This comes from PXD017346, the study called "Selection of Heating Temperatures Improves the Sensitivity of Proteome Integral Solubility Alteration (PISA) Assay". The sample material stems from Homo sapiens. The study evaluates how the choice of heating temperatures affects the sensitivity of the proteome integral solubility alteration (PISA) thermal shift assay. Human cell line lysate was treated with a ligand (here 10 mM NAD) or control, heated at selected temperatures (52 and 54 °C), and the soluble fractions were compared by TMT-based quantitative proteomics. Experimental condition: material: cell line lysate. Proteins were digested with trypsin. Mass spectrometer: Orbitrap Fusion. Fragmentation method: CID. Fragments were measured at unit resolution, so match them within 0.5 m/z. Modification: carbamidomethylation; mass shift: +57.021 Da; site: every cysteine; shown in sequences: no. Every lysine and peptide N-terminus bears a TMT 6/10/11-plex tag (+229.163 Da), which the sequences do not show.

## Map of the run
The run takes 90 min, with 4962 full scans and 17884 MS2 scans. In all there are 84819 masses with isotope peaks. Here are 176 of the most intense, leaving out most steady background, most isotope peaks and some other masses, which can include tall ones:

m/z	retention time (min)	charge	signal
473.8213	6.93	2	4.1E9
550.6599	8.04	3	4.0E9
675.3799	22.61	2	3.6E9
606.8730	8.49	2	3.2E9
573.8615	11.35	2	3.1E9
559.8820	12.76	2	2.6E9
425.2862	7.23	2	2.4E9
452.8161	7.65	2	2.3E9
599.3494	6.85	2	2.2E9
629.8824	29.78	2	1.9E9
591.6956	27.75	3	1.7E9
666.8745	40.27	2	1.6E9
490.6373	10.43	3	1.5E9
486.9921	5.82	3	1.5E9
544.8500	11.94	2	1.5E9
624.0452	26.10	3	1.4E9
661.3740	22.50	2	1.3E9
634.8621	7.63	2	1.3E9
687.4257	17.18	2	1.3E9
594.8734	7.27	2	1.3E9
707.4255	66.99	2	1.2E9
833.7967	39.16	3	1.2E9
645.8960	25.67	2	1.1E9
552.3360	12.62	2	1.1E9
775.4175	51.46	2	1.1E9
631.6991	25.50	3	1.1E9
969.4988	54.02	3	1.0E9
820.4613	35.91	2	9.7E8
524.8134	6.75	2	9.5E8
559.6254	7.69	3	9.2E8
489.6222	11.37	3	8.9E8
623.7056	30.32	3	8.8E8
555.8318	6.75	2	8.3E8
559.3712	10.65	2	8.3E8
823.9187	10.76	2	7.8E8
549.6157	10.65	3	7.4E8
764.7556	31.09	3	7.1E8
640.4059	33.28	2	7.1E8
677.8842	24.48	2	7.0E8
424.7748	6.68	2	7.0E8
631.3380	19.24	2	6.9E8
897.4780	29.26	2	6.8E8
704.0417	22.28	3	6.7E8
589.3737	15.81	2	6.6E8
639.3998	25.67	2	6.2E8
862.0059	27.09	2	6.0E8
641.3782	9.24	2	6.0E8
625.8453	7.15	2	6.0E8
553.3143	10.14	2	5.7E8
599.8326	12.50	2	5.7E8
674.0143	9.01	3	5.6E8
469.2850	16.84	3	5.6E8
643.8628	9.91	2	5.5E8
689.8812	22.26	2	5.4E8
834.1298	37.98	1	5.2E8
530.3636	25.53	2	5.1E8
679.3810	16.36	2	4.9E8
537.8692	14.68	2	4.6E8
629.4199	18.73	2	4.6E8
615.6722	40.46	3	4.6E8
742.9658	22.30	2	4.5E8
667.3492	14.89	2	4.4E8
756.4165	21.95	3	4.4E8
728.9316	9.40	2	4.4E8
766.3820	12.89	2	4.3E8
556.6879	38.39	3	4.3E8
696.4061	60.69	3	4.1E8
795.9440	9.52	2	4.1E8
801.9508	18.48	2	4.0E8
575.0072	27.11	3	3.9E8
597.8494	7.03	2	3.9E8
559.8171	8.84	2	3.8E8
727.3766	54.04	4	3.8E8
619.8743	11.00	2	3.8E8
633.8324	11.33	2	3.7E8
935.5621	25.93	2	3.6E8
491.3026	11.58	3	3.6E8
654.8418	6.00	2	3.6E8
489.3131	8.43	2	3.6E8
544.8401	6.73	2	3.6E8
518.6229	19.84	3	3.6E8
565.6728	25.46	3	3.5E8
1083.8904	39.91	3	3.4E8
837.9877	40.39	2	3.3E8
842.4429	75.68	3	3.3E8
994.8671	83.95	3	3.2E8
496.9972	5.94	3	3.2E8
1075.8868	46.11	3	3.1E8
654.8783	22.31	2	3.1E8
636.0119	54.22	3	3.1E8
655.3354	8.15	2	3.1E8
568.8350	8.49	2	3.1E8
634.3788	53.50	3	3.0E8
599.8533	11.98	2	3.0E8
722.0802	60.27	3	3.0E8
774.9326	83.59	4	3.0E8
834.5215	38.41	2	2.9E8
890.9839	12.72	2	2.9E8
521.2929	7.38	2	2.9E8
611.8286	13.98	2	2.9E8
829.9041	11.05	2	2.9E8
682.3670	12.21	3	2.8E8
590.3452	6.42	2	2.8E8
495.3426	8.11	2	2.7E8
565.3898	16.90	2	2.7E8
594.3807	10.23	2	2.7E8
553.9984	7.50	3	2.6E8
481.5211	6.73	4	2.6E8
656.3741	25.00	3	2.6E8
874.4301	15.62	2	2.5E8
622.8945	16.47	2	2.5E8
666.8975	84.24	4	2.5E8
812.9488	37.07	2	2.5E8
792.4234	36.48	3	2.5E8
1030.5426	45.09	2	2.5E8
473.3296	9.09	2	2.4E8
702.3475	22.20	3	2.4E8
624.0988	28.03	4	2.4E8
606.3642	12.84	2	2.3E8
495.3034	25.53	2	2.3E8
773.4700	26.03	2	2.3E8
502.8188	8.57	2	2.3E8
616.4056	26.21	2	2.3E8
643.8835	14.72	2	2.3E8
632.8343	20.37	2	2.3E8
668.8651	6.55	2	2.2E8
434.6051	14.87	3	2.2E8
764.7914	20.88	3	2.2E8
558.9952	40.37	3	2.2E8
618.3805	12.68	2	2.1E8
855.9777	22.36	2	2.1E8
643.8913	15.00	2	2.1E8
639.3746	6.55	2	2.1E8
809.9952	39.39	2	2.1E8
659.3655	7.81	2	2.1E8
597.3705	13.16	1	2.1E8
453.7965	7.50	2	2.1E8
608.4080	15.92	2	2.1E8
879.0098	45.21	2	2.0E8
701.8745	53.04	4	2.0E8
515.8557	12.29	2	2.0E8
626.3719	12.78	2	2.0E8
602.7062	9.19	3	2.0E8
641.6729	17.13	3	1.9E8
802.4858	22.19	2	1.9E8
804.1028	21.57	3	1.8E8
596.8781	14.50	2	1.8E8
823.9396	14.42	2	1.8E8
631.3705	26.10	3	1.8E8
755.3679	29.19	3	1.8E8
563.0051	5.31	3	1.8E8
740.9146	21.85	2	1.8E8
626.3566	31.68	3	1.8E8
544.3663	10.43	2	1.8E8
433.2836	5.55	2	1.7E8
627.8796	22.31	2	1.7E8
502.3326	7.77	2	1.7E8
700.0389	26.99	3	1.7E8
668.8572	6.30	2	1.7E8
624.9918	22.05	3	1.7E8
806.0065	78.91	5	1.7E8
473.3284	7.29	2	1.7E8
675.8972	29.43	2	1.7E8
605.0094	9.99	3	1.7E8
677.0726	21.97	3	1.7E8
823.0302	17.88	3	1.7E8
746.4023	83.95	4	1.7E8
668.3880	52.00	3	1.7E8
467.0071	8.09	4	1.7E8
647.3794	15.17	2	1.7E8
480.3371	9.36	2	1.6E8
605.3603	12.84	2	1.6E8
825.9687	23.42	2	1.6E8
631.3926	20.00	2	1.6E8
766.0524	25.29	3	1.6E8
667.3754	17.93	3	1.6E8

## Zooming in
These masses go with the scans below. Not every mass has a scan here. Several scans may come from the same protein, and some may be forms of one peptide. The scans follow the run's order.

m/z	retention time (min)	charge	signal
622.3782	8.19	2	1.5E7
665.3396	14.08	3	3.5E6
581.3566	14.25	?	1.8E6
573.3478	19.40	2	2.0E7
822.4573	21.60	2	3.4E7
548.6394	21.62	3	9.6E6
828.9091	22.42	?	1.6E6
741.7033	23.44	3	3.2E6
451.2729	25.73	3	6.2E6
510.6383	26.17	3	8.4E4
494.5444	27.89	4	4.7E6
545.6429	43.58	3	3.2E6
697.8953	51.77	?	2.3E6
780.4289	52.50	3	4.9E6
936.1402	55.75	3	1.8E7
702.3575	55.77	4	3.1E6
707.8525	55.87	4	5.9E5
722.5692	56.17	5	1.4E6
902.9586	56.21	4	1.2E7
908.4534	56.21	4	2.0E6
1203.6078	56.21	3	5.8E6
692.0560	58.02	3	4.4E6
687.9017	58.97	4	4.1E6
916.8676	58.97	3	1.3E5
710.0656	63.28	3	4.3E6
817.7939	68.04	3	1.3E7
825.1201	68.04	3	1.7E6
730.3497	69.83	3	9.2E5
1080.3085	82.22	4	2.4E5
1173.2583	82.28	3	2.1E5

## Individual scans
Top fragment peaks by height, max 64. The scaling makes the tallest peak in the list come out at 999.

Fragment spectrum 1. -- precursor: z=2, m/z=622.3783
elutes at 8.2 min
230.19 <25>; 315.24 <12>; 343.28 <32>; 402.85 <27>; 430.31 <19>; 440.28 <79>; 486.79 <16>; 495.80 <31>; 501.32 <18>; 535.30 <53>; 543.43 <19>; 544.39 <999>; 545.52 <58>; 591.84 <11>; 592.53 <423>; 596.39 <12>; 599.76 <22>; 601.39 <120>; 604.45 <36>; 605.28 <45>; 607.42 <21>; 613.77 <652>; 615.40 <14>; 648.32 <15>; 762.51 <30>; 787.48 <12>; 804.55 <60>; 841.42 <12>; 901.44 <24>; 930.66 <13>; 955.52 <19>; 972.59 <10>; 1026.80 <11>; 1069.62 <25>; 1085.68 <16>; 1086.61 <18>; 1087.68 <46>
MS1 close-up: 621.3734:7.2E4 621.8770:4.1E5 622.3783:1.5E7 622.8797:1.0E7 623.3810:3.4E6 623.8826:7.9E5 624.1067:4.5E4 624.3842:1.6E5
Peptide candidates:
1. LSAFRPAPR, probability 99%
From: Pyrroline-5-carboxylate reductase 1, mitochondrial (PYCR1, P32322)
Ions assigned: 315.24 a(1) | 402.85 b(5) 2+ | 430.31 b(2) | 440.28 y(4) | 501.32 b(3) | 535.30 b(8) 2+ | 613.77 parent-H2O 2+ | 804.55 b(5) | 972.59 b(7) | 1069.62 b(8)

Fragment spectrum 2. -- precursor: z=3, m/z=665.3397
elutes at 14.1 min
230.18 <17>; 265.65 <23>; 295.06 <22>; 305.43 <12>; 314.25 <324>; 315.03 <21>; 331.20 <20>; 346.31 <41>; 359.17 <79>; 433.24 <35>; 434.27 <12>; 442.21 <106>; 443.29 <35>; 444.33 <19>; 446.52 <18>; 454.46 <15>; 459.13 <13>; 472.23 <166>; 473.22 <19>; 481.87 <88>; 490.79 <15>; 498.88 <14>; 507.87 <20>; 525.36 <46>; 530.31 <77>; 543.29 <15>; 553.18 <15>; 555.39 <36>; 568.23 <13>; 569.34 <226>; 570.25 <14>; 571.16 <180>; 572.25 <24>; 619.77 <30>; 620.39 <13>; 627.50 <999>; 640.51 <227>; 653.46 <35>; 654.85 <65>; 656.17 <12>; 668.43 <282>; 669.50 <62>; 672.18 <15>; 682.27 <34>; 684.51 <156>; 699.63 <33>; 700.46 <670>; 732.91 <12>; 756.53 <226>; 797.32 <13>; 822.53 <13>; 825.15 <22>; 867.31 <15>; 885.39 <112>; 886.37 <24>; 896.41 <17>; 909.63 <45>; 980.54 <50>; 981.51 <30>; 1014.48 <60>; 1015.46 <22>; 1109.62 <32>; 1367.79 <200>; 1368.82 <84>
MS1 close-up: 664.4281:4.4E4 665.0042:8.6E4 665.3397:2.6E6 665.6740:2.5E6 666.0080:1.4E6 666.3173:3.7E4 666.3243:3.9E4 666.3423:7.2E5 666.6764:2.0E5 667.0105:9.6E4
Peptide candidates:
1. ELPVPGSAEEEPPSGGGR, probability 99%
From: Intron Large complex component GCFC2 (GCFC2, P16383)
Ions assigned: 265.65 y(6) 2+ | 314.25 y(7) 2+ | 346.31 y(4) | 359.17 b(1) | 433.24 y(5) | 434.27 y(5) isotope | 472.23 b(2) | 473.22 b(2) isotope | 530.31 y(6) | 555.39 b(9) 2+ | 569.34 b(3) | 570.25 b(3) isotope | 619.77 b(10) 2+ | 627.50 y(7) | 640.51 a(4) | 654.85 y(14)-H2O 2+ | 668.43 b(4) | 669.50 b(4) isotope | 684.51 b(11) 2+ | 756.53 y(8) | 825.15 b(14) 2+ | 885.39 y(9) | 886.37 y(9) isotope | 909.63 b(7) | 980.54 b(8) | 981.51 b(8) isotope | 1014.48 y(10) | 1015.46 y(10) isotope | 1109.62 b(9) | 1367.79 b(11) | 1368.82 b(11) isotope

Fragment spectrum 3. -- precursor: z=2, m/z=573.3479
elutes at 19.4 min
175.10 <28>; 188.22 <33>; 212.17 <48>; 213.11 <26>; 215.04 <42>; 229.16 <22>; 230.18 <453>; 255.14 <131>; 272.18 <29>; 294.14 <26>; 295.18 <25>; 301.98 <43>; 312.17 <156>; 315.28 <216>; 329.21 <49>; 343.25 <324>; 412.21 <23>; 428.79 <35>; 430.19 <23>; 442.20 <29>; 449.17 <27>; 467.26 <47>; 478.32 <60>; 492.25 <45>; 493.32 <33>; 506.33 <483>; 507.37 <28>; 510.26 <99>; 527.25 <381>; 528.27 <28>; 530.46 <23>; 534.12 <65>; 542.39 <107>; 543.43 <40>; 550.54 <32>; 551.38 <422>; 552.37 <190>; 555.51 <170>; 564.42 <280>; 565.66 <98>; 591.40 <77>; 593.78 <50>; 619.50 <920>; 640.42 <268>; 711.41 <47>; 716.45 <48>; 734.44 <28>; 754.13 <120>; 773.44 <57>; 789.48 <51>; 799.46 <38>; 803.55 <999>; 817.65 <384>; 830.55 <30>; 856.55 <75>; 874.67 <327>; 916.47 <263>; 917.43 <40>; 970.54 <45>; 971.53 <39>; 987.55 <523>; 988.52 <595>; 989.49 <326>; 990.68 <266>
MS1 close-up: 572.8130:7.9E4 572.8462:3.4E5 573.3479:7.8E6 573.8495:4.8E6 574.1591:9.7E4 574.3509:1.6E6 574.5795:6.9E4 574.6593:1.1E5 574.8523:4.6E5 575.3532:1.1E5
Peptide candidates:
1. LYLPTGPR, probability 99%
From: Cyclin-dependent kinase inhibitor 1 (CDKN1A, P38936)
Ions assigned: 175.10 y(1) | 255.14 y(2)-NH3 or y(5)-H2O 2+ | 272.18 y(2) | 315.28 a(1) | 329.21 y(3) | 343.25 b(1) | 412.21 y(4)-H2O | 430.19 y(4) | 478.32 a(2) | 506.33 b(2) | 507.37 b(2) isotope | 510.26 y(5)-NH3 | 527.25 y(5) | 528.27 y(5) isotope | 564.42 parent-H2O 2+ | 591.40 a(3) | 619.50 b(3) | 640.42 y(6) | 716.45 b(4) | 799.46 b(5)-H2O | 803.55 y(7) | 817.65 b(5) | 856.55 b(6)-H2O | 874.67 b(6)

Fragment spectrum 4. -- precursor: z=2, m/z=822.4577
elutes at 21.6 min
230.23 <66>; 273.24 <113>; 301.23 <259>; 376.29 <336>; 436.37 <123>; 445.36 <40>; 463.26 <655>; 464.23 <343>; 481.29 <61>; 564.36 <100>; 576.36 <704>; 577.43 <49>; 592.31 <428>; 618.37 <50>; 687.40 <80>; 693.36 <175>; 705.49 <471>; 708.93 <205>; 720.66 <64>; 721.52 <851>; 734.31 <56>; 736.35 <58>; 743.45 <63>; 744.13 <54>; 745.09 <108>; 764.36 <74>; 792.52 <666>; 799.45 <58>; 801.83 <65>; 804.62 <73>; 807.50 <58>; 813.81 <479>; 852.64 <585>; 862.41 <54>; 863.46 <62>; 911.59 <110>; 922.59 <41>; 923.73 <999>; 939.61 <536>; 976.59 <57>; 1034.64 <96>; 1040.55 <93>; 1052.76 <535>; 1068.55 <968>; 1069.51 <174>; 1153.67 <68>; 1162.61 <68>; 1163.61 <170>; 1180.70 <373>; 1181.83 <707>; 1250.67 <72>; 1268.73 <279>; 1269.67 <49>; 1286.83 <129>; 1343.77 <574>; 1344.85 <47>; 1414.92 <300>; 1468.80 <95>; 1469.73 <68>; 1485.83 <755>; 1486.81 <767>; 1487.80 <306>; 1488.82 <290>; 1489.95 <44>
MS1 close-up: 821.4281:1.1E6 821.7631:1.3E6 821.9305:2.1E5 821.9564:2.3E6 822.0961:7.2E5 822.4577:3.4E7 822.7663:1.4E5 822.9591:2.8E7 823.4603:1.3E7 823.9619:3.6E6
Peptide candidates:
1. AYQEAFEISK, probability 99%
From: 14-3-3 protein zeta/delta (YWHAZ, P63104) (or a close relative)
Ions assigned: 273.24 a(1) | 301.23 b(1) | 376.29 y(1) | 436.37 a(2) | 445.36 y(2)-H2O | 463.26 y(2) | 564.36 a(3) | 576.36 y(3) | 577.43 y(3) isotope | 592.31 b(3) | 687.40 y(4)-H2O | 693.36 a(4) | 705.49 y(4) | 721.52 b(4) | 792.52 b(5) | 813.81 parent-H2O 2+ | 852.64 y(5) | 911.59 a(6) | 922.59 b(6)-NH3 | 923.73 y(6) | 939.61 b(6) | 1034.64 y(7)-H2O | 1040.55 a(7) | 1052.76 y(7) | 1068.55 b(7) | 1069.51 b(7) isotope | 1153.67 a(8) | 1162.61 y(8)-H2O | 1163.61 b(8)-H2O or y(8)-NH3 | 1180.70 y(8) | 1181.83 b(8) | 1250.67 b(9)-H2O | 1268.73 b(9) | 1269.67 b(9) isotope | 1343.77 y(9) | 1344.85 y(9) isotope

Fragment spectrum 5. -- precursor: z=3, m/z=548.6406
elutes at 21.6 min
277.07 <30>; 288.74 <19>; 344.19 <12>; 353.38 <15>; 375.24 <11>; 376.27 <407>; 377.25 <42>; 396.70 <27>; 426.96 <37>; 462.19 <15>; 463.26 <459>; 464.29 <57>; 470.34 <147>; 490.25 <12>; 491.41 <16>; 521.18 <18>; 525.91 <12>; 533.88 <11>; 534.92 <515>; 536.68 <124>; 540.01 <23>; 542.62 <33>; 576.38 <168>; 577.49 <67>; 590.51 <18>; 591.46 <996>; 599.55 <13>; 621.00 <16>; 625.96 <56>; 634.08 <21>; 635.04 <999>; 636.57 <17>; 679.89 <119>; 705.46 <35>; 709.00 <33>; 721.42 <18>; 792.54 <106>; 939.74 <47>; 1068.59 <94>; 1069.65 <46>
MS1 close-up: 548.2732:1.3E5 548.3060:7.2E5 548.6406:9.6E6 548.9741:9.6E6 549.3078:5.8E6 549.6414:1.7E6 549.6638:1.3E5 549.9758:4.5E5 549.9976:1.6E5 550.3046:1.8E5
Same neutral mass as scan 4, in a different charge state and at about the same time. Recurring here: scan 4's b(4), b(5), b(7), y(1), y(2), y(3) and y(4).
Peptide candidates:
1. AYQEAFEISK, probability 99%
From: 14-3-3 protein zeta/delta (YWHAZ, P63104) (or a close relative)
Ions assigned: 376.27 y(1) | 377.25 y(1) isotope | 396.70 b(5) 2+ | 426.96 y(5) 2+ | 463.26 y(2) | 470.34 b(6) 2+ | 534.92 b(7) 2+ | 542.62 parent-H2O 3+ | 576.38 y(3) | 577.49 y(3) isotope | 591.46 b(8) 2+ | 625.96 b(9)-H2O 2+ | 635.04 b(9) 2+ | 705.46 y(4) | 721.42 b(4) | 792.54 b(5) | 1068.59 b(7) | 1069.65 b(7) isotope

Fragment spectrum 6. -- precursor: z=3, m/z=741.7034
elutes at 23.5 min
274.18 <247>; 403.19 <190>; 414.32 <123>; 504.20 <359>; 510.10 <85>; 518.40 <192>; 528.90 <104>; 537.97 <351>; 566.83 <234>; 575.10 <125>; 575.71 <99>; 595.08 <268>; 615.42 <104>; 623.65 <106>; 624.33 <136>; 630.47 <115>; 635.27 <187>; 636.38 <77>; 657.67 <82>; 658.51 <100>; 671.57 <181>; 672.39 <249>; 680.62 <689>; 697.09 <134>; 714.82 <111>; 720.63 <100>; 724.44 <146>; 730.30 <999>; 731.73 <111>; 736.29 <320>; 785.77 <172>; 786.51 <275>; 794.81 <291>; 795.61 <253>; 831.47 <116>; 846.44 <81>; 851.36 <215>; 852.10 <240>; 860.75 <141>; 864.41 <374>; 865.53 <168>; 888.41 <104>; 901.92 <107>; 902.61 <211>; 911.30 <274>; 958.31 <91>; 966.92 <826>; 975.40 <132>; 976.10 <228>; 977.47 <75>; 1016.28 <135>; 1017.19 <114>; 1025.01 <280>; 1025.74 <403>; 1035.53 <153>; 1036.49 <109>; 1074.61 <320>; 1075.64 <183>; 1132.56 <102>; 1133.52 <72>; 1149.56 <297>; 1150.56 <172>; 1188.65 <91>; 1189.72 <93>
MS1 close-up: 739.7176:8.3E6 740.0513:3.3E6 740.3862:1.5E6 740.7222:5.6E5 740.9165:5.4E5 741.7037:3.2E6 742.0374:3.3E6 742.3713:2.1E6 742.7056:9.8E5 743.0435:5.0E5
Peptide candidates:
1. ALSENSGM[Oxidation]NPIQTMTEVR, probability 99%
From: T-complex protein 1 subunit epsilon (CCT5, P48643)
Ions assigned: 274.18 y(2) | 403.19 y(3) | 414.32 b(2) | 504.20 y(4) | 537.97 y(9) 2+ | 595.08 y(10) 2+ | 630.47 b(4) | 635.27 y(5) | 636.38 y(5) isotope | 671.57 b(11)-H2O 2+ | 680.62 b(11) 2+ | 697.09 y(12) 2+ | 736.29 y(6) | 794.81 b(13) 2+ | 831.47 b(6) | 846.44 y(7)-H2O | 851.36 b(14)-H2O 2+ | 860.75 b(14) 2+ | 864.41 y(7) | 865.53 y(7) isotope | 888.41 b(7) | 901.92 b(15)-H2O 2+ | 975.40 b(16) 2+ | 977.47 y(8) | 1025.01 b(17) 2+ | 1035.53 b(8) | 1036.49 b(8) isotope | 1074.61 y(9) | 1075.64 y(9) isotope | 1149.56 b(9) | 1150.56 b(9) isotope | 1188.65 y(10)

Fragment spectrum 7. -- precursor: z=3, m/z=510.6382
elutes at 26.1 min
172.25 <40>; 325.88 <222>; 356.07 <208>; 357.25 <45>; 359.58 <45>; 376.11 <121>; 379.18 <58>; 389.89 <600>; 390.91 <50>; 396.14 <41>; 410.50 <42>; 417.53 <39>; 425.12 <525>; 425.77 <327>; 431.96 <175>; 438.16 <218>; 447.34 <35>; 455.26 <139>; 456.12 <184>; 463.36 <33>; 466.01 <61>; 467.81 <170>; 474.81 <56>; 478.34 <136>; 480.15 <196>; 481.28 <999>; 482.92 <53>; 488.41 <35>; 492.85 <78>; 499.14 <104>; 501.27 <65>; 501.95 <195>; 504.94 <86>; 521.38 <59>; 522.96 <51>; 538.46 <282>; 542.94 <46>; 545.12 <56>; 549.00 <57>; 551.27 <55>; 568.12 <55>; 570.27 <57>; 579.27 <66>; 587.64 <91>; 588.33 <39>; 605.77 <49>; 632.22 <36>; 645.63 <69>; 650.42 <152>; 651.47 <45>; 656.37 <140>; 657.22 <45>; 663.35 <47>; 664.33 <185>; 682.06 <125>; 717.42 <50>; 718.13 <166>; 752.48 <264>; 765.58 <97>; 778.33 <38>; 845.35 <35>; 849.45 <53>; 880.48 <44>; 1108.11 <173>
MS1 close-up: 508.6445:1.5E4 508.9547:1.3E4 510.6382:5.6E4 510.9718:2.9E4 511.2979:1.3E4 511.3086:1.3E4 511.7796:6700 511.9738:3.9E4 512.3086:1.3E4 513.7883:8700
Peptide candidates:
1. LHGLQAILVHEA, probability 99%
From: Nuclear pore membrane glycoprotein 210 (NUP210, Q8TEM1)
Ions assigned: 325.88 b(4) 2+ | 356.07 y(3) | 357.25 y(3) isotope | 389.89 b(5) 2+ | 425.12 b(6) 2+ | 431.96 y(8)-H2O 2+ or b(10)-H2O 3+ | 438.16 b(10) 3+ or y(4)-NH3 | 455.26 y(4) | 481.28 b(11) 3+ | 504.94 parent-H2O 3+ | 538.46 b(8) 2+ | 650.42 b(4) | 651.47 b(4) isotope | 656.37 b(10) 2+ | 663.35 y(6)-H2O | 752.48 y(7) | 849.45 b(6) | 880.48 y(8)

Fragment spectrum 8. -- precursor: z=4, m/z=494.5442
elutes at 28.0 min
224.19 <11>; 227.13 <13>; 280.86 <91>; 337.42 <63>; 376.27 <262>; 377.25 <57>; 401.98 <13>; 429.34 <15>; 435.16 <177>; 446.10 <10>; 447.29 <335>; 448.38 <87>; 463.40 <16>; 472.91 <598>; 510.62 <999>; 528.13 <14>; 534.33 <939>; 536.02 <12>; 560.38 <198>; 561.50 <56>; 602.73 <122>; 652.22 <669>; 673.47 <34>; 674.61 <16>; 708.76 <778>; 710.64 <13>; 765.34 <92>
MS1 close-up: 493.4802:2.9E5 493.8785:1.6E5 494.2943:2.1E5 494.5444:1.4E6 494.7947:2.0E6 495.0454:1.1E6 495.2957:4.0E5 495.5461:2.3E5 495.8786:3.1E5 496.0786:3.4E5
Peptide candidates:
1. DHSHTPWIVIIAK, probability 99%
From: NEDD8-activating enzyme E1 regulatory subunit (NAE1, Q13564)
Ions assigned: 280.86 y(3) 2+ | 337.42 y(4) 2+ | 376.27 y(1) | 377.25 y(1) isotope | 435.16 b(9) 3+ | 447.29 y(2) | 448.38 y(2) isotope | 472.91 b(10) 3+ | 510.62 b(11) 3+ | 534.33 b(12) 3+ | 560.38 y(3) | 561.50 y(3) isotope | 602.73 b(8) 2+ | 652.22 b(9) 2+ | 673.47 y(4) | 674.61 y(4) isotope | 708.76 b(10) 2+ | 765.34 b(11) 2+

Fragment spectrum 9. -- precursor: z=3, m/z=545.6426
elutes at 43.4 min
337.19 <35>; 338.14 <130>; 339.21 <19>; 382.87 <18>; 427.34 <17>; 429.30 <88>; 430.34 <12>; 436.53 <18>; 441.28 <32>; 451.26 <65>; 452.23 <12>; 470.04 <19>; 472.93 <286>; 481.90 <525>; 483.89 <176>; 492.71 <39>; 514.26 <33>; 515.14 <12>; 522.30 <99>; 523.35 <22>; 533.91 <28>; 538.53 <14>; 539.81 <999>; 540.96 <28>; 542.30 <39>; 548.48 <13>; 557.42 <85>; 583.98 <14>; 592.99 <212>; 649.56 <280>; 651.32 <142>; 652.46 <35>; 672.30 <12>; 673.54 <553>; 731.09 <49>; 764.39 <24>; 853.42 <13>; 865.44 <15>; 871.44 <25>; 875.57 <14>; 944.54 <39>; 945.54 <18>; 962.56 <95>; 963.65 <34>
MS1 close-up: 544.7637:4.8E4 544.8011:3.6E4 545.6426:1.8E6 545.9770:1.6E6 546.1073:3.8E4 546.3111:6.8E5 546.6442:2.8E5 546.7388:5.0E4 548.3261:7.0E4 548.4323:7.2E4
Peptide candidates:
1. QALMPTLEALYR, probability 99%
From: Histone acetyltransferase p300 (EP300, Q09472) (or a close relative)
Ions assigned: 337.19 b(4) 2+ | 338.14 y(2) | 429.30 b(2) | 430.34 b(2) isotope | 451.26 y(3) | 452.23 y(3) isotope | 472.93 y(8)-H2O 2+ | 481.90 y(8) 2+ | 483.89 b(7)-H2O 2+ | 492.71 b(7) 2+ | 514.26 a(3) | 522.30 y(4) | 523.35 y(4) isotope | 539.81 parent-H2O 3+ | 542.30 b(3) | 557.42 b(8) 2+ | 592.99 b(9) 2+ | 649.56 b(10) 2+ | 651.32 y(5) | 652.46 y(5) isotope | 673.54 b(4) | 731.09 b(11) 2+ | 764.39 y(6) | 865.44 y(7) | 871.44 b(6) | 944.54 y(8)-H2O | 945.54 y(8)-H2O isotope | 962.56 y(8) | 963.65 y(8) isotope

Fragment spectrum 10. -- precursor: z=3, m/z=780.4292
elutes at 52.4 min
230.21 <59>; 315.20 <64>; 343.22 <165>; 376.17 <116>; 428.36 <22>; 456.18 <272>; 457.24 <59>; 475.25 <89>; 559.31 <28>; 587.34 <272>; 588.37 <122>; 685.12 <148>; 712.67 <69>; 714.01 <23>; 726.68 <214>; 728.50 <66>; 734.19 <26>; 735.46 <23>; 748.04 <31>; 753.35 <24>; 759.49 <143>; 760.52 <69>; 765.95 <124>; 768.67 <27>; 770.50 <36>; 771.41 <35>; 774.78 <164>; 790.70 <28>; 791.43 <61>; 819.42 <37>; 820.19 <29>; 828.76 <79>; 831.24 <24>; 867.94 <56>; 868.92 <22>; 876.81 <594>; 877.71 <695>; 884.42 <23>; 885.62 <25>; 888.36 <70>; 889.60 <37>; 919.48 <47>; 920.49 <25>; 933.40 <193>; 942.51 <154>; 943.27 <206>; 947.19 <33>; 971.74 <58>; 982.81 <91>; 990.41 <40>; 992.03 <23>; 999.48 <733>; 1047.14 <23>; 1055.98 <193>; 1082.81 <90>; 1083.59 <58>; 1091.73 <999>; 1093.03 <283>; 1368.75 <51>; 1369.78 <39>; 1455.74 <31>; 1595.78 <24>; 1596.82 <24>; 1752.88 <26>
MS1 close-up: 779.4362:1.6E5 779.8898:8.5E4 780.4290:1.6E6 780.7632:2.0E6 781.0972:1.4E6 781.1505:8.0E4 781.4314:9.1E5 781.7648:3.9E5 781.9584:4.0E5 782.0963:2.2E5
Peptide candidates:
1. ILMPSLSPTMEEGNIVK plus a sodium ion in place of a proton (+21.982 Da), site not determined, probability 90%
From: Pyruvate dehydrogenase protein X component, mitochondrial (PDHX, O00330)
Ions assigned: 315.20 a(1) | 343.22 b(1) | 376.17 y(1) | 428.36 a(2) | 456.18 b(2) | 475.25 y(2) | 559.31 a(3) | 587.34 b(3) | 588.37 y(3) | 685.12 y(10) 2+ | 726.68 b(11) 2+ | 728.50 y(11) 2+ | 753.35 b(5)-H2O | 759.49 y(5) | 760.52 y(5) isotope | 771.41 b(5) | 774.78 parent-H2O 3+ | 876.81 y(14) 2+ or b(14) 2+ | 884.42 b(6) | 888.36 y(6) | 933.40 b(15) 2+ or y(15)-H2O 2+ | 942.51 y(15) 2+ | 982.81 b(16) 2+ | 999.48 y(16) 2+ | 1368.75 y(10) | 1369.78 y(10) isotope | 1455.74 y(11) | 1752.88 y(14)

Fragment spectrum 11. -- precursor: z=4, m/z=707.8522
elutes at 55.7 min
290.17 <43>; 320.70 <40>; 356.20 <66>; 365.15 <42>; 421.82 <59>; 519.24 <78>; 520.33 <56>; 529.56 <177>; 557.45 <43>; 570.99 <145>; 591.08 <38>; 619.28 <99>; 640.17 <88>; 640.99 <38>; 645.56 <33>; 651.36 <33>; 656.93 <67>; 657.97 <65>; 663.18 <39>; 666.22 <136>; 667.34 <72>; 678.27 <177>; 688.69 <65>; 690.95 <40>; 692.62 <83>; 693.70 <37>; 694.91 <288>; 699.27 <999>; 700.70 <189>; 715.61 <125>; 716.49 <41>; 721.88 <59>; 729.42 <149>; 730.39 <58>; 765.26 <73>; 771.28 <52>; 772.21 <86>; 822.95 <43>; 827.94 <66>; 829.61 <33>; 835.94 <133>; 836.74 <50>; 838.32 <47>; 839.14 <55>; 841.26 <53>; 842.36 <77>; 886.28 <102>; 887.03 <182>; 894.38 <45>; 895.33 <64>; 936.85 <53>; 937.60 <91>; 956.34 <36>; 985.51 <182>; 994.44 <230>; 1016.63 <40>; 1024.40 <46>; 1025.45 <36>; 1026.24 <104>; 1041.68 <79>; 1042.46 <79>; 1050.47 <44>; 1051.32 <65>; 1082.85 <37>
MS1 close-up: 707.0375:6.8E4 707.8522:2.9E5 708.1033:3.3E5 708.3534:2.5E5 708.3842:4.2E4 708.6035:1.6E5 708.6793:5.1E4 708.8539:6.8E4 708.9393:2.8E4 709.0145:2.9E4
Peptide candidates:
1. NVNTALNTTQIPSSIEDIFNDDR + a sodium ion in place of a proton (+21.982 Da) (site open), probability 90%
From: NEDD8-activating enzyme E1 regulatory subunit (NAE1, Q13564)
Ions assigned: 290.17 y(2) | 519.24 y(4) | 557.45 b(3) | 666.22 y(5) | 667.34 y(5) isotope | 700.70 b(11) 2+ | 715.61 y(12) 2+ | 729.42 b(5) | 730.39 b(5) isotope | 772.21 y(13) 2+ | 835.94 y(14) 2+ or b(14) 2+ | 842.36 b(6) | 886.28 y(15) 2+ | 994.44 y(17) 2+ | 1050.47 y(18) 2+

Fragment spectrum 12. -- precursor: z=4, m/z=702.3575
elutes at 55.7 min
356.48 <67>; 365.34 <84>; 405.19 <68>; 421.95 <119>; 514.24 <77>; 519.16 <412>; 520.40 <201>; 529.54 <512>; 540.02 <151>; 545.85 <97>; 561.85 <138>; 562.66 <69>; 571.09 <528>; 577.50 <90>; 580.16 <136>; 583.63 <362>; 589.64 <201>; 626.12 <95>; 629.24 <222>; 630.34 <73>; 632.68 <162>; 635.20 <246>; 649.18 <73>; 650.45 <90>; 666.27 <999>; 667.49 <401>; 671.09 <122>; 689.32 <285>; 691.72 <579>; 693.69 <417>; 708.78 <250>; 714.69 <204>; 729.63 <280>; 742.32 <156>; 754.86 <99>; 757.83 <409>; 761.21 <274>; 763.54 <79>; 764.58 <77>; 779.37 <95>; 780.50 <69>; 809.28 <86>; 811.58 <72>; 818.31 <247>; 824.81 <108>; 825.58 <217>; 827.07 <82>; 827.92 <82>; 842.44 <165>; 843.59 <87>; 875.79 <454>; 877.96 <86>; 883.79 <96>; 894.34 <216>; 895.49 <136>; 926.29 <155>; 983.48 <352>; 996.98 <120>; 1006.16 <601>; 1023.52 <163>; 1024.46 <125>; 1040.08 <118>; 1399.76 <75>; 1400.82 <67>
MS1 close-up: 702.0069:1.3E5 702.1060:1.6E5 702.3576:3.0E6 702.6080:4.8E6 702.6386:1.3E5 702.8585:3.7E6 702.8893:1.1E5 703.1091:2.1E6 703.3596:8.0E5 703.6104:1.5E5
Against scan 11, this peptide measures about 21.98 Da lighter. The peaks in common include scan 11's b(6), y(4) and y(5). Moved by the same mass, divided by the ion's charge: that scan's y(15) 2+ to 875.79.
Peptide candidates:
1. NVNTALNTTQIPSSIEDIFNDDR, probability 99%
From: NEDD8-activating enzyme E1 regulatory subunit (NAE1, Q13564)
Ions assigned: 365.34 b(5) 2+ | 405.19 y(3) | 519.16 y(4) | 649.18 y(5)-NH3 | 666.27 y(5) | 761.21 y(13) 2+ or y(6)-H2O | 779.37 y(6) | 824.81 y(14) 2+ | 827.07 b(14)-H2O 2+ | 842.44 b(6) | 843.59 b(6) isotope | 875.79 y(15) 2+ | 894.34 y(7) | 895.49 y(7) isotope | 926.29 y(16) 2+ | 1023.52 y(8) | 1024.46 y(8) isotope | 1399.76 b(11) | 1400.82 b(11) isotope

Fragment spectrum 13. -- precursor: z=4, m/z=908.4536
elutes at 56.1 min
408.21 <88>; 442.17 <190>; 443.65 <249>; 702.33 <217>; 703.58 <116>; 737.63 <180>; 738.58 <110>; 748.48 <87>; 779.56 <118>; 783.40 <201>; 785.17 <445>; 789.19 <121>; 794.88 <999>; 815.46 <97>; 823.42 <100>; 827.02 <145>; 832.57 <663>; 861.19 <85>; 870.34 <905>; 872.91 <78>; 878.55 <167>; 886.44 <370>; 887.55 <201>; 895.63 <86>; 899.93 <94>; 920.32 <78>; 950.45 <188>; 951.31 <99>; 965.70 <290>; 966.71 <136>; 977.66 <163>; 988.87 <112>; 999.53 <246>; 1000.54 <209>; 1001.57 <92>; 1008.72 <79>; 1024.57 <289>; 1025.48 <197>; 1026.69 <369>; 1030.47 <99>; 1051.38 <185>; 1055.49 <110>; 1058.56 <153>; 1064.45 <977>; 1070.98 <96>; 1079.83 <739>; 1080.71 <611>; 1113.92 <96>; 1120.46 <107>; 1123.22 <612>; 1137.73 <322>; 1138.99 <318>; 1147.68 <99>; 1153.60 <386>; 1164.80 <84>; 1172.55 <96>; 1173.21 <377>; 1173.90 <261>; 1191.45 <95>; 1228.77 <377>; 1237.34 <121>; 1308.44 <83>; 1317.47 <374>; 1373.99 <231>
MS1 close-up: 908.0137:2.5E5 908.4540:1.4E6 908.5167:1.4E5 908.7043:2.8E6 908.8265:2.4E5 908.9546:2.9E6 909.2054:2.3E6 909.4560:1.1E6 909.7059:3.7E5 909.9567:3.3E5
Peptide candidates:
1. ETGANLAICQWGFDDEANHLLLQNNLPAVR + a sodium ion in place of a proton (+21.982 Da) (site open), probability 40%
From: T-complex protein 1 subunit epsilon (CCT5, P48643), if the peptide is right
Ions assigned: 442.17 y(4) | 702.33 b(5) | 783.40 y(7) | 815.46 b(6) | 886.44 b(7) | 887.55 b(7) isotope | 920.32 y(16) 2+ | 965.70 b(15) 2+ | 977.66 y(17) 2+ | 999.53 b(8) | 1024.57 y(9) | 1025.48 y(9) isotope | 1079.83 y(19) 2+ | 1137.73 y(10) | 1172.55 y(20) 2+

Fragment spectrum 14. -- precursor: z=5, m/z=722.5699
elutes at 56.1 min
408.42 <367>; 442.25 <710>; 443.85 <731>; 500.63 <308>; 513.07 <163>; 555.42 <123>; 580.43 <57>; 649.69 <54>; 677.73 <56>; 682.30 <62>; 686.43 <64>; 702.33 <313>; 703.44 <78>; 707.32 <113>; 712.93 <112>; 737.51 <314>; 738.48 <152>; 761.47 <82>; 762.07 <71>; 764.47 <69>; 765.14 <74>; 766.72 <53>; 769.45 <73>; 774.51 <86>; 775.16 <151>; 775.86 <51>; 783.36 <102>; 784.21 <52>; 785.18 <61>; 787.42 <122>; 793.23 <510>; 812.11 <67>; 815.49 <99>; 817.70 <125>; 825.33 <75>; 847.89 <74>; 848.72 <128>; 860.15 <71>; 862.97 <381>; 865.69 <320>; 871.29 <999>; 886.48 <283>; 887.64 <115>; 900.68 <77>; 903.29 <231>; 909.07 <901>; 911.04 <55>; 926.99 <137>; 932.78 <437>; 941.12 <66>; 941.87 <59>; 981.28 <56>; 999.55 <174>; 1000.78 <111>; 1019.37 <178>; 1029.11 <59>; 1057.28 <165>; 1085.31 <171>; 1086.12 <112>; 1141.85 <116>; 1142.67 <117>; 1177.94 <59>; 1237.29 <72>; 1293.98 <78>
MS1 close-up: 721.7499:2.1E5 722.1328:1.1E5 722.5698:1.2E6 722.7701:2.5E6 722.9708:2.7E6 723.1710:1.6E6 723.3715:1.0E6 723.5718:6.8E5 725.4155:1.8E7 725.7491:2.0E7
Peptide candidates:
1. ETGANLAICQWGFDDEANHLLLQNNLPAVR, probability 90%
From: T-complex protein 1 subunit epsilon (CCT5, P48643)
Ions assigned: 408.42 b(6) 2+ | 442.25 y(4) | 443.85 b(7) 2+ | 513.07 y(9) 2+ | 555.42 y(5) | 702.33 b(5) | 703.44 b(5) isotope | 712.93 y(19) 3+ | 737.51 b(11) 2+ | 783.36 y(7) | 784.21 y(7) isotope | 787.42 a(6) or y(14) 2+ | 815.49 b(6) | 817.70 y(21) 3+ | 886.48 b(7) | 887.64 b(7) isotope | 909.07 y(16) 2+ | 999.55 b(8) | 1019.37 b(16) 2+

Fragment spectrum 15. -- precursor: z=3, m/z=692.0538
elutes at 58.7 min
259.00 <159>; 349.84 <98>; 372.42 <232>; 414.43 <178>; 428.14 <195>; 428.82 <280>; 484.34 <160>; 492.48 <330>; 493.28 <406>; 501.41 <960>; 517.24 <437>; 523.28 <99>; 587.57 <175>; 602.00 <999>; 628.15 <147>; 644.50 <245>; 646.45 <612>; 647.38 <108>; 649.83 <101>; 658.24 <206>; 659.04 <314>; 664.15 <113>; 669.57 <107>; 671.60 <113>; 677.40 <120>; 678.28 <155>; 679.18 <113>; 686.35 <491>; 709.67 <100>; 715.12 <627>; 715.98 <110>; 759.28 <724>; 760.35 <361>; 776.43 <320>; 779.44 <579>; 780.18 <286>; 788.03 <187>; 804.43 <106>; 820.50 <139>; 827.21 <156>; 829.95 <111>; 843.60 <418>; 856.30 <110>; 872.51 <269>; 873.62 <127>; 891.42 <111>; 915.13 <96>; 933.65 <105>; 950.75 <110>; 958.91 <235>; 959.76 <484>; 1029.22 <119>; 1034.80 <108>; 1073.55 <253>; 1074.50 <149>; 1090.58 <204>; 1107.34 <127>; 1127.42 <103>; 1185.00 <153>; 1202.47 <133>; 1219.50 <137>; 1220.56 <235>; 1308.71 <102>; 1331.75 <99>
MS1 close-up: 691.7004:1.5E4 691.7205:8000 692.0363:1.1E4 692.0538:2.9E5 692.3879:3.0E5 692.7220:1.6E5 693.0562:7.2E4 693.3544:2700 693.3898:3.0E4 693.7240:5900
Peptide candidates:
1. RLNLEEW[Dioxidation]ILEQLTR, probability 90%
From: Protein phosphatase 1 regulatory subunit 14B (PPP1R14B, Q96C90)
Ions assigned: 493.28 b(6) 2+ | 517.24 y(4) | 602.00 b(7) 2+ | 646.45 y(5) | 647.38 y(5) isotope | 658.24 b(8) 2+ | 686.35 parent-H2O 3+ | 715.12 b(9) 2+ | 759.28 y(6) | 760.35 y(6) isotope | 779.44 b(10) 2+ | 843.60 b(11) 2+ | 872.51 y(7) | 873.62 y(7) isotope | 950.75 b(13) 2+ | 1090.58 y(8) | 1219.50 y(9)

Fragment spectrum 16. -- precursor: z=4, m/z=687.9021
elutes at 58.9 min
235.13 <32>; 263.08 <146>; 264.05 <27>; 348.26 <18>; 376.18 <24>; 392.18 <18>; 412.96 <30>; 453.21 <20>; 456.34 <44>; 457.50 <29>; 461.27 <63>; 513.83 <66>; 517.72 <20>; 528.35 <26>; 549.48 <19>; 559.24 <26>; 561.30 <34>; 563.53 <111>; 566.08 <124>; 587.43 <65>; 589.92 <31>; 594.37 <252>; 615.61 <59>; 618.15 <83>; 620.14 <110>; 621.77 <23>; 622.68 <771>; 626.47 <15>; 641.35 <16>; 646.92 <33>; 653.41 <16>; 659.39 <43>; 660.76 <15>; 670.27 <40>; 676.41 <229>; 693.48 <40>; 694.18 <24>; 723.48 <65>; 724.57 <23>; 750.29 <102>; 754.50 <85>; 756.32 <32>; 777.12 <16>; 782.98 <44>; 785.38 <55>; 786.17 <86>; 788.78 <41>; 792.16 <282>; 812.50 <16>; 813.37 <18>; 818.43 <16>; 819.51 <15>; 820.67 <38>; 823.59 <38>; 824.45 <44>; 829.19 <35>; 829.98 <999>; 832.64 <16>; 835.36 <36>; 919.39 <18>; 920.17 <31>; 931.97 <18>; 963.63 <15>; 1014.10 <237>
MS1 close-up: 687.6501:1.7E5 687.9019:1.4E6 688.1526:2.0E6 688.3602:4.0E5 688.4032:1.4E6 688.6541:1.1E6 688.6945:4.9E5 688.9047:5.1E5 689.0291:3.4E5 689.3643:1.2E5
Peptide candidates:
1. ETVQHSDVLFLAVKPHIIPF, probability 99%
From: Pyrroline-5-carboxylate reductase 1, mitochondrial (PYCR1, P32322)
Ions assigned: 263.08 y(2) | 376.18 y(3) | 456.34 b(6) 2+ | 513.83 b(7) 2+ | 559.24 b(3) | 563.53 b(8) 2+ | 620.14 b(9) 2+ | 676.41 b(14) 3+ | 693.48 b(10) 2+ | 723.48 y(6) | 724.57 y(6) isotope | 750.29 b(11) 2+ | 754.50 b(16) 3+ | 785.38 b(12) 2+ | 824.45 b(5) | 829.98 b(18) 3+

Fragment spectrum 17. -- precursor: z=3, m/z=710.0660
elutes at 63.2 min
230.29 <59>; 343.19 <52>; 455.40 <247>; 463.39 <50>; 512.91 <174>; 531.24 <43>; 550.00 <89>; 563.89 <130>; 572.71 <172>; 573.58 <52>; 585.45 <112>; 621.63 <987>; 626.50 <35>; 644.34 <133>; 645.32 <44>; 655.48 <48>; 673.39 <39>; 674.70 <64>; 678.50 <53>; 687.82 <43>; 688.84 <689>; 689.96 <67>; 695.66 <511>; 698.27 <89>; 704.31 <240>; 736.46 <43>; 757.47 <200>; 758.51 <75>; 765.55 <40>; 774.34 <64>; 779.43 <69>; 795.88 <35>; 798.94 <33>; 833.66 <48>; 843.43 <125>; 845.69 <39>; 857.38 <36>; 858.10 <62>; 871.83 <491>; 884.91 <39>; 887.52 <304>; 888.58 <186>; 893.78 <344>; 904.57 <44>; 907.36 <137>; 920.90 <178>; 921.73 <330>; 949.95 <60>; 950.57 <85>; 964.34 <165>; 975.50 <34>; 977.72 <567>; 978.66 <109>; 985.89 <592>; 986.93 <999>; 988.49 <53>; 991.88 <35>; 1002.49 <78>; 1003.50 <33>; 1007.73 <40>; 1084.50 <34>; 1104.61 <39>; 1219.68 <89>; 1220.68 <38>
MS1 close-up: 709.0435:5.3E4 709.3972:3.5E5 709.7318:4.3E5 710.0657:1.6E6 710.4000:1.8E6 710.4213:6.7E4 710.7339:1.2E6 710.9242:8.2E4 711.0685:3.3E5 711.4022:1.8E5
Peptide candidates:
1. LTSIIFAEDITTGQVLR with a sodium ion in place of a proton (+21.982 Da) (unlocalised), probability 90%
From: Nuclear pore membrane glycoprotein 210 (NUP210, Q8TEM1)
Ions assigned: 343.19 b(1) | 512.91 y(9) 2+ | 531.24 b(3) | 621.63 b(9) 2+ | 644.34 b(4) | 645.32 b(4) isotope | 673.39 y(6) | 704.31 parent-H2O 3+ | 757.47 b(5) | 758.51 b(5) isotope | 774.34 y(7) | 843.43 y(15) 2+ | 871.83 b(14) 2+ | 887.52 y(8) | 888.58 y(8) isotope | 893.78 y(16) 2+ | 904.57 b(6) | 920.90 b(15) 2+ | 975.50 b(7) | 977.72 b(16) 2+ | 1104.61 b(8)

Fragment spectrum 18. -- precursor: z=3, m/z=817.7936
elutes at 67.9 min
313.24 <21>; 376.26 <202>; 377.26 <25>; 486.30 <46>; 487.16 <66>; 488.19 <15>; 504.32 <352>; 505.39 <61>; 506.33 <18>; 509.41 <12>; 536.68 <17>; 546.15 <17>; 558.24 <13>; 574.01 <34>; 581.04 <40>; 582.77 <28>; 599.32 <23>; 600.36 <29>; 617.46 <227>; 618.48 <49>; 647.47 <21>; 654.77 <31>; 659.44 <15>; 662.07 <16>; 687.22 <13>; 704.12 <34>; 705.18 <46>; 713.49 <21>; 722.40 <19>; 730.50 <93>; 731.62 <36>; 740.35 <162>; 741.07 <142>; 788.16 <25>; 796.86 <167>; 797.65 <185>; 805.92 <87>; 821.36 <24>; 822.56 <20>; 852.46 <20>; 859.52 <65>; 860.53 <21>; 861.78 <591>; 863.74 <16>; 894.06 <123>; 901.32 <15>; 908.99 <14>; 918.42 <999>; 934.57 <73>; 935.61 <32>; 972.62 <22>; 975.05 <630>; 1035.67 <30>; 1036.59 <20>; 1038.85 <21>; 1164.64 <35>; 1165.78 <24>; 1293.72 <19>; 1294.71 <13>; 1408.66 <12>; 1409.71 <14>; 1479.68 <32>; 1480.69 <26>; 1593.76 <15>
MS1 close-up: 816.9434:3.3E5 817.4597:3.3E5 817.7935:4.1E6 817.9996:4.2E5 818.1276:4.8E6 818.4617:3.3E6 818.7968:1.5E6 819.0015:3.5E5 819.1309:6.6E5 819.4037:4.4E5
Peptide candidates:
1. YITDVLTEEDALEILQK, probability 99%
From: Mitochondrial enolase superfamily member 1 (ENOSF1, Q7L5Y1)
Ions assigned: 376.26 y(1) | 377.26 y(1) isotope | 486.30 y(2)-H2O | 504.32 y(2) | 505.39 y(2) isotope | 574.01 b(8)-H2O 2+ | 582.77 b(8) 2+ | 599.32 y(3)-H2O | 600.36 y(3)-NH3 | 617.46 y(3) | 618.48 y(3) isotope | 647.47 b(9) 2+ | 713.49 y(4)-NH3 | 722.40 b(4) | 730.50 y(4) | 731.62 y(4) isotope | 740.35 b(11) 2+ | 796.86 b(12) 2+ | 821.36 b(5) | 852.46 b(13)-H2O 2+ | 859.52 y(5) | 860.53 y(5) isotope | 861.78 b(13) 2+ | 918.42 b(14) 2+ | 934.57 b(6) | 935.61 b(6) isotope | 972.62 y(6) | 1035.67 b(7) | 1036.59 b(7) isotope | 1164.64 b(8) | 1165.78 b(8) isotope | 1293.72 b(9) | 1294.71 b(9) isotope | 1408.66 b(10) | 1479.68 b(11) | 1480.69 b(11) isotope

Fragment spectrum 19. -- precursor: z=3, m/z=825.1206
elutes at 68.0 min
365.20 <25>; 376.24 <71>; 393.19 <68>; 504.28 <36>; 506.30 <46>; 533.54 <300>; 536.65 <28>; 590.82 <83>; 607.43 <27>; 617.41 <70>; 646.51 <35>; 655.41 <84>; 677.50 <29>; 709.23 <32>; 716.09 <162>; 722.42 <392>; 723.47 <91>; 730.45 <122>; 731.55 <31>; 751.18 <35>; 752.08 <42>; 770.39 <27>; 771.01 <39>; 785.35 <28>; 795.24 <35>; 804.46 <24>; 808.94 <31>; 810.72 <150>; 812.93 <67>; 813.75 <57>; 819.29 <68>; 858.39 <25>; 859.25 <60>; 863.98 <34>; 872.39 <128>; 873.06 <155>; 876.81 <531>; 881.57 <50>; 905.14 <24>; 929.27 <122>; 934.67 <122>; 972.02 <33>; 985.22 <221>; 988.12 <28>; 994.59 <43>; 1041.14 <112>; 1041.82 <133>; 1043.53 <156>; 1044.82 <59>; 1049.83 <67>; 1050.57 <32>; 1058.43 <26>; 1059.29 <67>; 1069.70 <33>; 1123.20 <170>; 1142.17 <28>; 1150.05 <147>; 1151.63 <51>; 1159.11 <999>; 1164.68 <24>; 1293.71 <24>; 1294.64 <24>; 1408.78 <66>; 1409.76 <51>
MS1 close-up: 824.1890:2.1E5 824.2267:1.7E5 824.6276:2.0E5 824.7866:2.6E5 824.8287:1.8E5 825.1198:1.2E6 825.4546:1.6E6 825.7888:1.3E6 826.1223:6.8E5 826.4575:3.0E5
Relative to scan 18, this peptide measures about 21.98 Da heavier. The peaks in common include that scan's b(4), b(8), b(9), b(10), y(1), y(2), y(3) and y(4). Moved by the same mass, divided by the ion's charge: that scan's b(13) 2+ to 872.39, b(14) 2+ to 929.27, y(5) to 881.57, y(6) to 994.59.
Peptide candidates:
1. YITDVLTEEDALEILQK plus a sodium ion in place of a proton (+21.982 Da), site not determined, probability 90%
From: Mitochondrial enolase superfamily member 1 (ENOSF1, Q7L5Y1)
Ions assigned: 365.20 a(1) | 376.24 y(1) | 393.19 b(1) | 504.28 y(2) | 506.30 b(2) | 533.54 y(7) 2+ | 590.82 y(8) 2+ | 607.43 b(3) | 617.41 y(3) | 655.41 y(9) 2+ | 722.42 b(4) | 723.47 b(4) isotope | 730.45 y(4) | 731.55 y(4) isotope | 770.39 y(11) 2+ | 872.39 b(13) 2+ | 876.81 y(13) 2+ | 881.57 y(5) | 929.27 b(14) 2+ | 994.59 y(6) | 1041.14 y(16) 2+ | 1164.68 b(8) | 1293.71 b(9) | 1294.64 b(9) isotope | 1408.78 b(10) | 1409.76 b(10) isotope

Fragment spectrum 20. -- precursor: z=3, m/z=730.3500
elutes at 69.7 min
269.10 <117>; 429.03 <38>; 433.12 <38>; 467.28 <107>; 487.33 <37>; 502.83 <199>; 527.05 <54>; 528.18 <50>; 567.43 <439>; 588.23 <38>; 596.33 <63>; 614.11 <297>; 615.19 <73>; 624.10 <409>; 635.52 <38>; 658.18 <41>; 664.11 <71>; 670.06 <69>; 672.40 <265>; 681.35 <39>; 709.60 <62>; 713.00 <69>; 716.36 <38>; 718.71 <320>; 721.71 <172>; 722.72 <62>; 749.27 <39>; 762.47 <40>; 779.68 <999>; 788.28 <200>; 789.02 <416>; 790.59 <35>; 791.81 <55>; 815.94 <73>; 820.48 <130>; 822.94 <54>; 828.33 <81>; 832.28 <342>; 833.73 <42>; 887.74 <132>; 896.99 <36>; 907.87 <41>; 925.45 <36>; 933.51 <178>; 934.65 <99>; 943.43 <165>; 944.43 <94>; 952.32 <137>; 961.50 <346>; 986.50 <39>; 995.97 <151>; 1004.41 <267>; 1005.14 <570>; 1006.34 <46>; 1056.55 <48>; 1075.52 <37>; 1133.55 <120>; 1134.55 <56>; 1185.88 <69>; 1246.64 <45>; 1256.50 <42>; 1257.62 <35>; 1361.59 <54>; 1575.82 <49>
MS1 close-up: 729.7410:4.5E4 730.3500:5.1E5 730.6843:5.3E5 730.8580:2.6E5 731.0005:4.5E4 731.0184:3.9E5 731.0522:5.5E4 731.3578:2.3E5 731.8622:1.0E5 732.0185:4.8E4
Peptide candidates:
1. AAFDDAIAELDTLSEESY, probability 99%
From: 14-3-3 protein epsilon (YWHAE, P62258)
Ions assigned: 269.10 y(2) | 467.28 b(7) 2+ | 502.83 b(8) 2+ | 527.05 y(4) | 567.43 b(9) 2+ | 596.33 y(5)-H2O | 614.11 y(5) | 615.19 y(5) isotope | 624.10 b(10) 2+ | 672.40 b(11)-H2O 2+ | 681.35 b(11) 2+ | 749.27 b(5) | 779.68 b(13)-H2O 2+ | 788.28 b(13) 2+ | 820.48 b(6) | 822.94 b(14)-H2O 2+ | 828.33 y(7) | 832.28 b(14) 2+ | 887.74 b(15)-H2O 2+ | 925.45 y(8)-H2O | 933.51 b(7) | 934.65 b(7) isotope | 943.43 y(8) | 944.43 y(8) isotope | 986.50 b(8)-H2O | 995.97 b(17)-H2O 2+ or b(17)-NH3 2+ | 1004.41 b(8) or b(17) 2+ | 1056.55 y(9) | 1133.55 b(9) | 1134.55 b(9) isotope | 1246.64 b(10) | 1256.50 y(11) | 1257.62 y(11) isotope | 1361.59 b(11) | 1575.82 b(13)

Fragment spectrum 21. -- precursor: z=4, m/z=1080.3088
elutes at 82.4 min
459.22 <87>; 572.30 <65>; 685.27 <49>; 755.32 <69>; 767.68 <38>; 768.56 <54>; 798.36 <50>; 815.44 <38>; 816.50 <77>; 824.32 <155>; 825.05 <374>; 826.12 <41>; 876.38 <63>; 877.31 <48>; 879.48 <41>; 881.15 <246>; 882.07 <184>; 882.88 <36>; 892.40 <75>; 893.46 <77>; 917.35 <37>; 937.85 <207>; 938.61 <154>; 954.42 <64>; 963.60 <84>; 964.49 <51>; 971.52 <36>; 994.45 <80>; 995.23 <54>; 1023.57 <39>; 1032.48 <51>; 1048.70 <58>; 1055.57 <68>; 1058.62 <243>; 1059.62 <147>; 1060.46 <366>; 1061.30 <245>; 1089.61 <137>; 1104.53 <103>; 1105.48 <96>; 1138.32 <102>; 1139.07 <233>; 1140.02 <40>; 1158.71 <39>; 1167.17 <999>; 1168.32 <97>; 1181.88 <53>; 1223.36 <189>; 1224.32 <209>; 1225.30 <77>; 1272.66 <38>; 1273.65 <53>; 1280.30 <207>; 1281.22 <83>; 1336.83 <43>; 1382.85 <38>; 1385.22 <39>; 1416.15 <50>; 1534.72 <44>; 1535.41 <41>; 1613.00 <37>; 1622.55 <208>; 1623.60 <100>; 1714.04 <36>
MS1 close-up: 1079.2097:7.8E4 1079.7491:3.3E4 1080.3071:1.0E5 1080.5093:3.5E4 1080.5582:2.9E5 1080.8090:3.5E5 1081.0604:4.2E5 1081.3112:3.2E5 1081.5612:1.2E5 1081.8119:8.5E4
Peptide candidates:
1. QAFQGDSIPVFDLLILGVGPDGHTCSLFPDHPLLQER, probability 90%
From: 6-phosphogluconolactonase (PGLS, O95336)
Ions assigned: 755.32 y(6) | 876.38 b(6) | 881.15 b(14) 2+ | 892.40 y(7) | 937.85 b(15) 2+ | 963.60 b(7) | 964.49 b(7) isotope | 1058.62 b(8)-H2O | 1059.62 b(8)-H2O isotope | 1060.46 y(18) 2+ | 1104.53 y(9) | 1138.32 y(20) 2+ | 1223.36 y(22) 2+ | 1272.66 b(10) | 1534.72 b(12) | 1613.00 y(29)-H2O 2+ | 1714.04 b(30) 2+

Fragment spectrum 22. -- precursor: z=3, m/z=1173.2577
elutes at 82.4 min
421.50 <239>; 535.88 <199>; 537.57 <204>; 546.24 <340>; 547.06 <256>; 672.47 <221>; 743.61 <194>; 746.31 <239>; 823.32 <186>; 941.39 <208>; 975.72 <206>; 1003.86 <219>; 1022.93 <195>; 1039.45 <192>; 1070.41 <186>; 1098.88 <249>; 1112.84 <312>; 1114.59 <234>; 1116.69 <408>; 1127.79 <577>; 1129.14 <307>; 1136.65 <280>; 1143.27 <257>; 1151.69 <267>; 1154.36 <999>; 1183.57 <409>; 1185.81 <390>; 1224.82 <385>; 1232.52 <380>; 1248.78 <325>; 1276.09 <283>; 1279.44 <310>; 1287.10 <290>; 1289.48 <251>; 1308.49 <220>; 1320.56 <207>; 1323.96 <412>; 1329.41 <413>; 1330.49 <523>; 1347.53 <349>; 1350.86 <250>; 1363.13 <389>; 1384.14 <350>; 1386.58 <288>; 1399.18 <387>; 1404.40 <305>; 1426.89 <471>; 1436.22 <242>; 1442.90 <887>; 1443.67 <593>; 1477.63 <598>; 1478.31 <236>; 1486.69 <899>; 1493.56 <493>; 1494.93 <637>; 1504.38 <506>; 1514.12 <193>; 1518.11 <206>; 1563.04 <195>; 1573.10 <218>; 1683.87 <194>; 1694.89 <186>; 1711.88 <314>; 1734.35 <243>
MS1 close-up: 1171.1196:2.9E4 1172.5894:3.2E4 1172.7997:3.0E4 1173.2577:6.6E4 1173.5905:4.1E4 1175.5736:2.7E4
Peptide candidates:
1. HFNDVVEFGENQEFTDDIEYLLSGLK with an M+1 precursor, probability 80%
2. HFNDVVEFGEN[Deamidated]QEFTDDIEYLLSGLK, probability 10%
From: Wings apart-like protein homolog (WAPL, Q7Z5K2)
Ions assigned for the leading candidate: 535.88 b(7) 2+ | 546.24 y(3) | 743.61 b(4) | 746.31 y(5) | 823.32 b(12) 2+ | 941.39 b(6) | 1070.41 b(7) | 1151.69 y(8) | 1183.57 b(18) 2+ | 1320.56 b(20)-H2O 2+ | 1329.41 b(20) 2+ or y(21)-H2O 2+ | 1386.58 b(10)-NH3 or b(21) 2+ | 1436.22 y(23)-H2O 2+ | 1442.90 b(22) 2+ | 1486.69 b(23) 2+ | 1494.93 y(11)

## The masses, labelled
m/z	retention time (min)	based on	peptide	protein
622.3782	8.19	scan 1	LSAFRPAPR	PYCR1
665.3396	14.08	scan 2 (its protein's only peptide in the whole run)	ELPVPGSAEEEPPSGGGR	GCFC2 (rests on one peptide)
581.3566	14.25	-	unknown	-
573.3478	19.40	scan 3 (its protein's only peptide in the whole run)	LYLPTGPR	CDKN1A (rests on one peptide)
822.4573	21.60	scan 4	AYQEAFEISK	YWHAZ (or a close relative)
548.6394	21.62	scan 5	AYQEAFEISK	YWHAZ (or a close relative)
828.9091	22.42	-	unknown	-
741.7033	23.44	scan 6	ALSENSGM[Oxidation]NPIQTMTEVR	CCT5
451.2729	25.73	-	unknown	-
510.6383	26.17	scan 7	LHGLQAILVHEA	NUP210
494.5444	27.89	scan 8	DHSHTPWIVIIAK	NAE1
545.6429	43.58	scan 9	QALMPTLEALYR	EP300 (or a close relative)
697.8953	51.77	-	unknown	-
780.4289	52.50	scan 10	ILMPSLSPTMEEGNIVK + a sodium ion in place of a proton (+21.982 Da) (site open)	PDHX
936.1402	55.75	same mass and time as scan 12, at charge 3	NVNTALNTTQIPSSIEDIFNDDR	NAE1
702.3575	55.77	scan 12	NVNTALNTTQIPSSIEDIFNDDR	NAE1
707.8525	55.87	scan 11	NVNTALNTTQIPSSIEDIFNDDR plus a sodium ion in place of a proton (+21.982 Da), site not determined	NAE1
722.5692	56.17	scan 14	ETGANLAICQWGFDDEANHLLLQNNLPAVR	CCT5
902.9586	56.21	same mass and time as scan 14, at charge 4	ETGANLAICQWGFDDEANHLLLQNNLPAVR	CCT5
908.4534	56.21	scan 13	ETGANLAICQWGFDDEANHLLLQNNLPAVR with a sodium ion in place of a proton (+21.982 Da) (unlocalised) (only a guess)	CCT5, if the peptide is right
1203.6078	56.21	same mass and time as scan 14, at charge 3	ETGANLAICQWGFDDEANHLLLQNNLPAVR	CCT5
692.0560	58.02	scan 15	RLNLEEW[Dioxidation]ILEQLTR	PPP1R14B
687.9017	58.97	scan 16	ETVQHSDVLFLAVKPHIIPF	PYCR1
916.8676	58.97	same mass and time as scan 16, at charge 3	ETVQHSDVLFLAVKPHIIPF	PYCR1
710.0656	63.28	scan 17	LTSIIFAEDITTGQVLR, carrying a sodium ion in place of a proton (+21.982 Da) at an undetermined site	NUP210
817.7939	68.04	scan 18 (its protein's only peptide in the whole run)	YITDVLTEEDALEILQK	ENOSF1 (rests on one peptide)
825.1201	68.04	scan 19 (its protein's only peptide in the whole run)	YITDVLTEEDALEILQK, carrying a sodium ion in place of a proton (+21.982 Da) at an undetermined site	ENOSF1 (rests on one peptide)
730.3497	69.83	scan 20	AAFDDAIAELDTLSEESY	YWHAE
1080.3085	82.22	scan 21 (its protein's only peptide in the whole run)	QAFQGDSIPVFDLLILGVGPDGHTCSLFPDHPLLQER	PGLS (rests on one peptide)
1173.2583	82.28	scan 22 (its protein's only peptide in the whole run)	HFNDVVEFGENQEFTDDIEYLLSGLK with an M+1 precursor (modification uncertain)	WAPL (rests on one peptide)

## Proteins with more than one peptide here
- Scans 1 and 16: 2 peptides of Pyrroline-5-carboxylate reductase 1, mitochondrial (PYCR1, P32322). These scans cover residues 58-77 and 108-116 of its 319 residues.
- Scans 6 and 14: 2 peptides of T-complex protein 1 subunit epsilon (CCT5, P48643). These scans cover residues 294-323 and 461-478 of its 541 residues. Scan 13 may belong here too.
- Scans 7 and 17: 2 peptides of Nuclear pore membrane glycoprotein 210 (NUP210, Q8TEM1). These scans cover residues 92-108 and 839-850 of its 1887 residues.
- Scans 8, 11 and 12: 2 peptides of NEDD8-activating enzyme E1 regulatory subunit (NAE1, Q13564). These scans cover residues 208-220 and 271-293 of its 534 residues.